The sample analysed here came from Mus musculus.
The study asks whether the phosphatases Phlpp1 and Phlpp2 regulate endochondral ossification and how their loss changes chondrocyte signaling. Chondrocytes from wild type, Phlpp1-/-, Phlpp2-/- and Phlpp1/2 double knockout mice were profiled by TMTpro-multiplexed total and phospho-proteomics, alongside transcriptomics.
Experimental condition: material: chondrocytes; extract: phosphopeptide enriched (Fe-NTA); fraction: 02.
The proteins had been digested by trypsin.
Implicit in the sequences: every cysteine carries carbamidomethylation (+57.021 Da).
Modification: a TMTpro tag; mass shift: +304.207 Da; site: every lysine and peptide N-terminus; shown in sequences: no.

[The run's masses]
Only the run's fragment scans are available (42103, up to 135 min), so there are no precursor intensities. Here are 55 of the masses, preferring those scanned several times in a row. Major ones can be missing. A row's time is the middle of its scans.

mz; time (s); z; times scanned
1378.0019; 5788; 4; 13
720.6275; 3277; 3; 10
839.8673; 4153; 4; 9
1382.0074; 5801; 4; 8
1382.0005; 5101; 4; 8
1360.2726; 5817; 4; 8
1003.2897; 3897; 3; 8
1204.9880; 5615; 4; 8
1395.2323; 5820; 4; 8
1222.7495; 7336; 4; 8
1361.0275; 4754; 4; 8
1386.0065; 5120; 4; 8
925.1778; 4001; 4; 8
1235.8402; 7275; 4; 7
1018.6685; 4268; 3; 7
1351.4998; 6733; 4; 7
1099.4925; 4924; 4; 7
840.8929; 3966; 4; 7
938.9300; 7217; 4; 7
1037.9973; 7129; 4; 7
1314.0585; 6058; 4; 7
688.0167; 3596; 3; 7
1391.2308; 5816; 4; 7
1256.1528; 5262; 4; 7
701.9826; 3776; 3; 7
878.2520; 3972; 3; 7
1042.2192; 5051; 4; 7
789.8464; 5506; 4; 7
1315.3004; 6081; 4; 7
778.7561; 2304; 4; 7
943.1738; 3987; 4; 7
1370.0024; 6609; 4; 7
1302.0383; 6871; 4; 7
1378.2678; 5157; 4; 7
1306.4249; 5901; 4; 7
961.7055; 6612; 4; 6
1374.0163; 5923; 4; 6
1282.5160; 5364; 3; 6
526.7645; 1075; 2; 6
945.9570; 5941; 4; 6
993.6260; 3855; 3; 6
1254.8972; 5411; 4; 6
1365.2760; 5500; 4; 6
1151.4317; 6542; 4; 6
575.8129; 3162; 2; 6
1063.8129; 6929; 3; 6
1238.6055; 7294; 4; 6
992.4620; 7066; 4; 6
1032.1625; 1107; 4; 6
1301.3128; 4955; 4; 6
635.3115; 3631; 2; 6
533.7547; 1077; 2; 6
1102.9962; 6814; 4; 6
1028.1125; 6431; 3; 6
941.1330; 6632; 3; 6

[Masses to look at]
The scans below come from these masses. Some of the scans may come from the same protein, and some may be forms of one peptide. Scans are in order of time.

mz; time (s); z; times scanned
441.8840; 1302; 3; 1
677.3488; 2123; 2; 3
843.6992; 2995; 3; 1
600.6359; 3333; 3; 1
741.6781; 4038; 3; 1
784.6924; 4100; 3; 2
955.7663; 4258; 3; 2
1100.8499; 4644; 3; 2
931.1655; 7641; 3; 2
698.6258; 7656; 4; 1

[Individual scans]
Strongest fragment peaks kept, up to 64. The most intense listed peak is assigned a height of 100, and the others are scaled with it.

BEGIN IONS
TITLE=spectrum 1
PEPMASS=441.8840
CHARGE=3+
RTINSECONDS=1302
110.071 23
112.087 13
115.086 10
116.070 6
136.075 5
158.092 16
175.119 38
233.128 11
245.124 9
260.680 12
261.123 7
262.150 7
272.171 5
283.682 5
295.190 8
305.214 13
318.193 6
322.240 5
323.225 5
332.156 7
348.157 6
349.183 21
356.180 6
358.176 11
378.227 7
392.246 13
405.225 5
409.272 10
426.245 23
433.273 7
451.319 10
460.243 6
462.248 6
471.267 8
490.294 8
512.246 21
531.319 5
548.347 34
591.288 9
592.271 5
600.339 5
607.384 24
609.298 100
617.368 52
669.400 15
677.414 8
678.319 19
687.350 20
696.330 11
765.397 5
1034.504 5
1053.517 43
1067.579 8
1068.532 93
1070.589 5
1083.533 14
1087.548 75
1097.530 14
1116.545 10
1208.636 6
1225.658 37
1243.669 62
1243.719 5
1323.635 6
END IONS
Fragment annotation: 175.119 is y1, 262.150 is y2, 349.183 is y3, 512.246 is y4, 609.298 is y5, 392.246 is b1, 548.347 is b2, 358.176 is b3++, 158.092 is y1-NH3, 245.124 is y2-NH3, 332.156 is y3-NH3, 591.288 is y5-H2O, 592.271 is y5-NH3, 678.319 is y6-H3PO4, 531.319 is b2-NH3, 617.368 is b3-H3PO4, 687.350 is a3, 1323.635 is precursor, 348.157 is PYS internal, 112.087 is imm R-NH3, 136.075 is imm Y, 305.214 is whole tag
Shortlist:
1. SRS[Phospho]PYSSR (confident, 99%)
Protein: Cyclin-dependent kinase 13 (Cdk13, Q69ZA1)

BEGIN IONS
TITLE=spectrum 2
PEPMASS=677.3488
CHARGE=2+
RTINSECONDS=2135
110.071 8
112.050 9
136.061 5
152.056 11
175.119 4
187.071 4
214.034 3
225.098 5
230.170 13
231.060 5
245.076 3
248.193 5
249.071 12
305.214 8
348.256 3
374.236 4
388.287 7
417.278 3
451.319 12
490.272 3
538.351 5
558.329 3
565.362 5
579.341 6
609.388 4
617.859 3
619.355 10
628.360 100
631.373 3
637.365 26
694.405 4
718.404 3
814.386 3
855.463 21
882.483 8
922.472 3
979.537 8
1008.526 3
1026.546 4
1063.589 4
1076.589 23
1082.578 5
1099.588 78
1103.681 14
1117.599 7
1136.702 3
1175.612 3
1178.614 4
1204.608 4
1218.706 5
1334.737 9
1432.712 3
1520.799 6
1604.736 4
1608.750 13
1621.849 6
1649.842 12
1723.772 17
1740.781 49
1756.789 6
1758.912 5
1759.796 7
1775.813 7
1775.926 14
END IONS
Fragment annotation: 451.319 is y1, 538.351 is y2, 609.388 is y3, 882.483 is y6, 628.360 is precursor-H3PO4++, 305.214 is whole tag
Shortlist:
1. S[Phospho]GSEASK (confident, 98%)
Protein: Cyclin-dependent kinase 13 (Cdk13, Q69ZA1)

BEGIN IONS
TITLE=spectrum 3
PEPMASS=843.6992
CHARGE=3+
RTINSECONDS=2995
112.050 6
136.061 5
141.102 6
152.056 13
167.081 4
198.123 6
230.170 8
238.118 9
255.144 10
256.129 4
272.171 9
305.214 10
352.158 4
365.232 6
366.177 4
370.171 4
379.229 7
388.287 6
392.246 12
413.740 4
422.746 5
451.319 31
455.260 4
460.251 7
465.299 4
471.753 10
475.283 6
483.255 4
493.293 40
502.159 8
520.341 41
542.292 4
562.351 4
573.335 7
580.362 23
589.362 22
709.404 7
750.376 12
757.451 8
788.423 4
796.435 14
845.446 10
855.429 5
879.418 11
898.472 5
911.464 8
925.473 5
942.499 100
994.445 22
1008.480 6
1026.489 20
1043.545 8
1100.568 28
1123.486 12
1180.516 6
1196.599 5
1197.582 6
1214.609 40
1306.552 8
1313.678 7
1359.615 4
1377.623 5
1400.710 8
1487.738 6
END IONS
Fragment annotation: 451.319 is y1, 580.362 is y2, 709.404 is y3, 796.435 is y4, 911.464 is y5, 1026.489 is y6, 392.246 is b1, 493.293 is b2, 750.376 is b4, 879.418 is b5, 994.445 is b6, 1123.486 is b7, 1180.516 is b8, 1008.480 is y6-H2O, 475.283 is b2-H2O, 1306.552 is b10-H3PO4, 465.299 is a2, 562.351 is a3, 502.159 is PCED internal, 305.214 is whole tag
Shortlist:
1. STPCEDEGGS[Phospho]VDDSEEK (confident, 99%)
Protein: Zinc finger protein 407 (Zfp407, G3UVV3)

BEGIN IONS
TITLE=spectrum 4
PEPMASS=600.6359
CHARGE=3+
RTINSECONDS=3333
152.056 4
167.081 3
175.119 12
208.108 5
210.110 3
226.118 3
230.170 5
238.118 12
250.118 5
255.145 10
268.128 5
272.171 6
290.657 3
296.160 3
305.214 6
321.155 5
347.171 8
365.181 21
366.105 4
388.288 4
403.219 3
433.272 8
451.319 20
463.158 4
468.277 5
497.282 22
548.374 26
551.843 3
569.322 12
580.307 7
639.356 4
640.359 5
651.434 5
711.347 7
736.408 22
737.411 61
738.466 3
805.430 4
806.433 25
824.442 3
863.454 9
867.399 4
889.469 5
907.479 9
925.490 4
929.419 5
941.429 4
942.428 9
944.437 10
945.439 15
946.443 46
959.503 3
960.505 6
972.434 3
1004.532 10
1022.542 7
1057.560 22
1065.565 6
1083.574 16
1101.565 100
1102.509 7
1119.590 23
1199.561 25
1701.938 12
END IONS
Fragment annotation: 451.319 is y1, 651.434 is y3, 738.466 is y4, 433.272 is b1, 580.307 is b2, 711.347 is b3, 867.399 is b5-H3PO4, 305.214 is whole tag
Shortlist:
1. QM[Oxidation]MSS[Phospho]PSTVK (likely, 70%)
2. QM[Oxidation]MS[Phospho]SPSTVK (unlikely, 20%)
Protein: BRCA1-associated RING domain protein 1 (Bard1, O70445)

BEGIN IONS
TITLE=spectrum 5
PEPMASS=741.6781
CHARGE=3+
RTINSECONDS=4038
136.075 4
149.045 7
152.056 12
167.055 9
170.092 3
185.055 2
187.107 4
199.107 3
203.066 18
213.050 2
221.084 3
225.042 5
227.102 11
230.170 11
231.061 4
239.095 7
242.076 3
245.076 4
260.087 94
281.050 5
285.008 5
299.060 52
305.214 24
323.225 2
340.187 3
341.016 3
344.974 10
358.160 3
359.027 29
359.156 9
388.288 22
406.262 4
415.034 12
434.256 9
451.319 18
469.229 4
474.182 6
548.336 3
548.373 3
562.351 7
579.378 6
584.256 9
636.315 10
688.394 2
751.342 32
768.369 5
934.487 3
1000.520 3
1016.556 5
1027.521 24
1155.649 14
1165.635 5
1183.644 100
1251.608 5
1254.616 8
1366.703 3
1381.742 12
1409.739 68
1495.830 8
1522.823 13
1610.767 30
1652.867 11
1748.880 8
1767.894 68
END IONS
Fragment annotation: 434.256 is b1, 636.315 is b3, 751.342 is b4, 1183.644 is b5, 1409.739 is b7, 1522.823 is b8, 203.066 is y2-H3PO4, 260.087 is y3-H3PO4, 359.156 is y4-H3PO4, 474.182 is y5-H3PO4, 1165.635 is b5-H2O, 1748.880 is b10-H2O, 406.262 is a1, 1155.649 is a5, 1381.742 is a7, 199.107 is PE-CO internal, 227.102 is PE internal, 231.061 is DD internal, 245.076 is ED internal, 340.187 is PEI internal, 358.160 is IED internal, 469.229 is PEIE internal, 548.336 is DK internal, 584.256 is PEIED internal, 305.214 is whole tag
Shortlist:
1. ESDDKPEIEDVGS[Phospho]D (confident, 99%)
Protein: Heat shock protein HSP 90-alpha (Hsp90aa1, P07901)

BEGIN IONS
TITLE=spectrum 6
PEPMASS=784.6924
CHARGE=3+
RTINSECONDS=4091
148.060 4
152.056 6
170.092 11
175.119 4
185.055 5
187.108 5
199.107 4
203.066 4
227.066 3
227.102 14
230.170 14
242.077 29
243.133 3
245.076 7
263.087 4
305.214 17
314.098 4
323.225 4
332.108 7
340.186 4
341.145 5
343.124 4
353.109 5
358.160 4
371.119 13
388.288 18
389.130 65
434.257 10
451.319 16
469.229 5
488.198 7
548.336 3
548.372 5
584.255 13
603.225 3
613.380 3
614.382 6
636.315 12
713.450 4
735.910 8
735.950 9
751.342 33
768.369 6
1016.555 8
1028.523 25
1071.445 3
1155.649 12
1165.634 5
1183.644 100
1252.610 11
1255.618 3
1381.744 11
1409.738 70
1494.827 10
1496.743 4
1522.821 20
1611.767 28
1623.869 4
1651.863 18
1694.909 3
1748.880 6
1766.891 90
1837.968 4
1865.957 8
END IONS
Compared with scan 5, the neutral mass is about 129.04 Da heavier. Recurring here: that scan's b1, b3, b4, b5, b7 and b8.
Fragment annotation: 148.060 is y1, 263.087 is y2, 434.257 is b1, 636.315 is b3, 751.342 is b4, 1183.644 is b5, 1409.738 is b7, 1522.821 is b8, 1651.863 is b9, 1766.891 is b10, 1865.957 is b11, 245.076 is y2-H2O, 332.108 is y3-H3PO4, 389.130 is y4-H3PO4, 488.198 is y5-H3PO4, 603.225 is y6-H3PO4, 1071.445 is y10-H3PO4, 1165.634 is b5-H2O, 1748.880 is b10-H2O, 1155.649 is a5, 1381.744 is a7, 1494.827 is a8, 1623.869 is a9, 1837.968 is a11, 185.055 is SD-H2O internal, 199.107 is PE-CO internal, 203.066 is SD internal, 227.102 is PE internal, 243.133 is EI internal, 340.186 is PEI internal, 358.160 is IED internal, 469.229 is PEIE internal, 548.336 is DK internal, 584.255 is PEIED internal, 305.214 is whole tag
Shortlist:
1. ESDDKPEIEDVGS[Phospho]DE (confident, 99%)
Protein: Heat shock protein HSP 90-alpha (Hsp90aa1, P07901)

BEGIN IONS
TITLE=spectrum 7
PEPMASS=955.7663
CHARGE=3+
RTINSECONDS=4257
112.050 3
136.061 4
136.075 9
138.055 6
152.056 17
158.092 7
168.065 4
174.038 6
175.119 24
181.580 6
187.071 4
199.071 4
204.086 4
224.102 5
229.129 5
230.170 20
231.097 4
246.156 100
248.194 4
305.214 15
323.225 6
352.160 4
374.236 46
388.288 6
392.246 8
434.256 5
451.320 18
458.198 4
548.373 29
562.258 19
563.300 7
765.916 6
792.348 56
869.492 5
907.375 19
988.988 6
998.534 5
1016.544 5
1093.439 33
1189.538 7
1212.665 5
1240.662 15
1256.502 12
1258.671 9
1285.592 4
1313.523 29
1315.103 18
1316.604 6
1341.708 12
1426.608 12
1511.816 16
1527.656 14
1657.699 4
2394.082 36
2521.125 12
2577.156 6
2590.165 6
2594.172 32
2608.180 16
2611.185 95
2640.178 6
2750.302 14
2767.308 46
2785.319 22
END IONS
Fragment annotation: 175.119 is y1, 246.156 is y2, 562.258 is y5, 792.348 is y7, 907.375 is y8, 1093.439 is y10, 1256.502 is y11, 1313.523 is y12, 1426.608 is y13, 1527.656 is y14, 2394.082 is y21, 158.092 is y1-NH3, 229.129 is y2-NH3, 458.198 is y4-NH3, 869.492 is b5-H3PO4, 998.534 is b6-H3PO4, 1240.662 is b8-H3PO4, 1341.708 is b9-H3PO4, 1511.816 is b11-H3PO4, 187.071 is GE internal, 231.097 is ET internal, 136.075 is imm Y, 305.214 is whole tag
Shortlist:
1. S[Phospho]PQRNELETLGYGEDTESNDAR (likely, 80%)
2. SPQRNELET[Phospho]LGYGEDTESNDAR (unlikely, 15%)
Protein: PHD finger protein 3 (Phf3, B2RQG2)

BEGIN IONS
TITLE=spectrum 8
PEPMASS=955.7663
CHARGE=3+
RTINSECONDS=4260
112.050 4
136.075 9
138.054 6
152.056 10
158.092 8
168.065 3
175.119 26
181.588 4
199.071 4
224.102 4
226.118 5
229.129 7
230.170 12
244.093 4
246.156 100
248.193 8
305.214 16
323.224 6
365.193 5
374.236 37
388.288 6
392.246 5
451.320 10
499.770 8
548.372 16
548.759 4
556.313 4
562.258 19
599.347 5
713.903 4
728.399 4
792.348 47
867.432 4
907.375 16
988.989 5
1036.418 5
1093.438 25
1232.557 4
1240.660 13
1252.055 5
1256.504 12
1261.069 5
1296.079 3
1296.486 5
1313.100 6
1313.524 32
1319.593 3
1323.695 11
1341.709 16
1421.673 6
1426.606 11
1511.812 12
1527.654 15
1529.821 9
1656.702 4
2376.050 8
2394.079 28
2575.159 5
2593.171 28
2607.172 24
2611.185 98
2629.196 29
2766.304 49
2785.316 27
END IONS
Fragment annotation: 175.119 is y1, 246.156 is y2, 562.258 is y5, 792.348 is y7, 907.375 is y8, 1036.418 is y9, 1093.438 is y10, 1256.504 is y11, 1313.524 is y12, 1426.606 is y13, 1527.654 is y14, 1656.702 is y15, 2394.079 is y21, 548.759 is b6++, 158.092 is y1-NH3, 229.129 is y2-NH3, 1296.486 is y12-NH3, 2376.050 is y21-H2O, 599.347 is b3-H3PO4, 499.770 is b6-H3PO4++, 556.313 is b7-H3PO4++, 1240.660 is b8-H3PO4, 1341.709 is b9-H3PO4, 1421.673 is b9-H2O, 1511.812 is b11-H3PO4, 226.118 is PQ internal, 244.093 is NE internal, 136.075 is imm Y, 305.214 is whole tag
Shortlist:
1. S[Phospho]PQRNELETLGYGEDTESNDAR (confident, 99%)
Protein: PHD finger protein 3 (Phf3, B2RQG2)

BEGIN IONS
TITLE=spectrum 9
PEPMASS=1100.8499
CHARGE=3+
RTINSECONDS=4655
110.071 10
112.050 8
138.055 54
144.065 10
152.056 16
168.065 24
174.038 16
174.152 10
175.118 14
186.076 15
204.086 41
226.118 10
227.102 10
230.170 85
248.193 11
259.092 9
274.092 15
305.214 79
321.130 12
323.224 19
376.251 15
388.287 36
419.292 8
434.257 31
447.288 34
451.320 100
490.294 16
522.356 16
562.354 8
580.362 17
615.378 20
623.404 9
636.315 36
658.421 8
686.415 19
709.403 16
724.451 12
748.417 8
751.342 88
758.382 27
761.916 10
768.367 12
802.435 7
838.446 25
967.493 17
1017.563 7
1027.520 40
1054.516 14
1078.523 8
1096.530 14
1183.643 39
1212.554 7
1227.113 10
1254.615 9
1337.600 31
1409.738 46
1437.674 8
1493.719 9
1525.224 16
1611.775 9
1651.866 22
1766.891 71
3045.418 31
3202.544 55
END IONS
Compared with scan 6, this peptide measures about 948.47 Da heavier. The peaks in common include that scan's b1, b3, b4, b5, b7, b9 and b10. Moved by the same mass: scan 6's y1 to 1096.530 (y6 here).
Fragment annotation: 451.320 is y1, 580.362 is y2, 709.403 is y3, 838.446 is y4, 967.493 is y5, 1096.530 is y6, 434.257 is b1, 636.315 is b3, 751.342 is b4, 1183.643 is b5, 1409.738 is b7, 761.916 is b8++, 1651.866 is b9, 1766.891 is b10, 562.354 is y2-H2O, 1078.523 is y6-H2O, 1337.600 is y9-H3PO4, 305.214 is whole tag
Shortlist:
1. ESDDKPEIEDVGS[Phospho]DEEEEEK (confident, 99%)
Protein: Heat shock protein HSP 90-alpha (Hsp90aa1, P07901)

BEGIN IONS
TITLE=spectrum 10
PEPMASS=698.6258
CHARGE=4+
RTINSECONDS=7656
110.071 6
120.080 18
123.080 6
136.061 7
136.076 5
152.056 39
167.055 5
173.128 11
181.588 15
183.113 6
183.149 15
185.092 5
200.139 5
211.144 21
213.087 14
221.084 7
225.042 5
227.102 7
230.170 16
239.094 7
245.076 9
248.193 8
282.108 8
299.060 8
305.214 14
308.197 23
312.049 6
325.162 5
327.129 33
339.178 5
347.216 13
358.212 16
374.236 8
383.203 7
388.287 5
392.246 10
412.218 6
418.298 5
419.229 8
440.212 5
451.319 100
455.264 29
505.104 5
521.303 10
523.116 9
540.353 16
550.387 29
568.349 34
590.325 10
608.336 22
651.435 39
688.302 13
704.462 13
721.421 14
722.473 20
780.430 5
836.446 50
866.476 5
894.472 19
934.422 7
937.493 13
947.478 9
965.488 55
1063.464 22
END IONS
Fragment annotation: 451.319 is y1, 550.387 is y2, 651.435 is y3, 722.473 is y4, 392.246 is b1, 934.422 is b5, 1063.464 is b6, 704.462 is y4-H2O, 521.303 is b2-H2O, 608.336 is b3-H3PO4, 688.302 is b3-H2O, 721.421 is b4-H3PO4, 836.446 is b5-H3PO4, 965.488 is b6-H3PO4, 183.149 is PL-CO internal, 185.092 is PD-CO internal, 211.144 is PL internal, 213.087 is PD internal, 227.102 is EP internal, 245.076 is DE internal, 308.197 is PPL internal, 327.129 is PDN internal, 358.212 is PLF internal, 440.212 is IPDN internal, 455.264 is PPLF internal, 568.349 is PPLFI internal, 120.080 is imm F, 305.214 is whole tag
Shortlist:
1. SFS[Phospho]LDEPPLFIPDNIATVK (likely, 70%)
2. S[Phospho]FSLDEPPLFIPDNIATVK (unlikely, 30%)
Protein: PHD finger protein 3 (Phf3, B2RQG2)

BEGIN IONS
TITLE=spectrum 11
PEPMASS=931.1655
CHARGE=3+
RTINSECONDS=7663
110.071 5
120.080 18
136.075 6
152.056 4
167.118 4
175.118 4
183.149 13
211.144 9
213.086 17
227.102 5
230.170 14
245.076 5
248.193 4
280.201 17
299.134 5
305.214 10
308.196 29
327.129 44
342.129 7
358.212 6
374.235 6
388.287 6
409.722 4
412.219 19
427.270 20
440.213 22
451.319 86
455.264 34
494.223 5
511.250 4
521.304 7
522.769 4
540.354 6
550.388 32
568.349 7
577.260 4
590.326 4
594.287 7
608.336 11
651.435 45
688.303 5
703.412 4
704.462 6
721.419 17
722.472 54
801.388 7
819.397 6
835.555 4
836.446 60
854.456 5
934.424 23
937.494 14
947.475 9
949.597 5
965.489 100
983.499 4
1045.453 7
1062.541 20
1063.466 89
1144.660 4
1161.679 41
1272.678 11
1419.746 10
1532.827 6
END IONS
Fragment annotation: 451.319 is y1, 550.388 is y2, 651.435 is y3, 722.472 is y4, 835.555 is y5, 949.597 is y6, 1161.679 is y8, 819.397 is b4, 934.424 is b5, 1063.466 is b6, 704.462 is y4-H2O, 1144.660 is y8-NH3, 521.304 is b2-H3PO4, 608.336 is b3-H3PO4, 688.303 is b3-H2O, 721.419 is b4-H3PO4, 801.388 is b4-H2O, 836.446 is b5-H3PO4, 965.489 is b6-H3PO4, 1045.453 is b6-H2O, 1062.541 is b7-H3PO4, 1272.678 is b9-H3PO4, 1419.746 is b10-H3PO4, 1532.827 is b11-H3PO4, 183.149 is PL-CO internal, 211.144 is PL internal, 213.086 is PD internal, 227.102 is EP internal, 245.076 is DE internal, 308.196 is PPL internal, 327.129 is PDN internal, 342.129 is DEP internal, 358.212 is PLF internal, 440.213 is IPDN internal, 455.264 is PPLF internal, 511.250 is PDNIA internal, 568.349 is PPLFI internal, 120.080 is imm F, 305.214 is whole tag
Shortlist:
1. S[Phospho]FSLDEPPLFIPDNIATVK (confident, 98%)
Protein: PHD finger protein 3 (Phf3, B2RQG2)

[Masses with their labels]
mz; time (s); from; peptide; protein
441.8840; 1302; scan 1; SRS[Phospho]PYSSR; Cdk13
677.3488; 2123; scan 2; S[Phospho]GSEASK; Cdk13
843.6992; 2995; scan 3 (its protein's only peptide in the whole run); STPCEDEGGS[Phospho]VDDSEEK; Zfp407 (rests on one peptide)
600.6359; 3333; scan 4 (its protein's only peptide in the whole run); QM[Oxidation]MSS[Phospho]PSTVK (site uncertain); Bard1 (rests on one peptide)
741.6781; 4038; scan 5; ESDDKPEIEDVGS[Phospho]D; Hsp90aa1
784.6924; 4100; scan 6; ESDDKPEIEDVGS[Phospho]DE; Hsp90aa1
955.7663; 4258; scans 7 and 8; S[Phospho]PQRNELETLGYGEDTESNDAR; Phf3
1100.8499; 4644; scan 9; ESDDKPEIEDVGS[Phospho]DEEEEEK; Hsp90aa1
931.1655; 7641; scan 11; S[Phospho]FSLDEPPLFIPDNIATVK; Phf3
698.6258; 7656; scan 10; SFS[Phospho]LDEPPLFIPDNIATVK (site uncertain); Phf3

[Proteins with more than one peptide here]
- Scans 1 and 2: 2 peptides of Cyclin-dependent kinase 13 (Cdk13, Q69ZA1). These scans cover residues 224-230 and 412-419 of its 1511 residues.
- Scans 5, 6 and 9: 3 peptides of Heat shock protein HSP 90-alpha (Hsp90aa1, P07901). These scans cover residues 251-270 of its 733 residues.
- Scans 7, 8, 10 and 11: 2 peptides of PHD finger protein 3 (Phf3, B2RQG2). These scans cover residues 377-398 and 658-676 of its 2025 residues.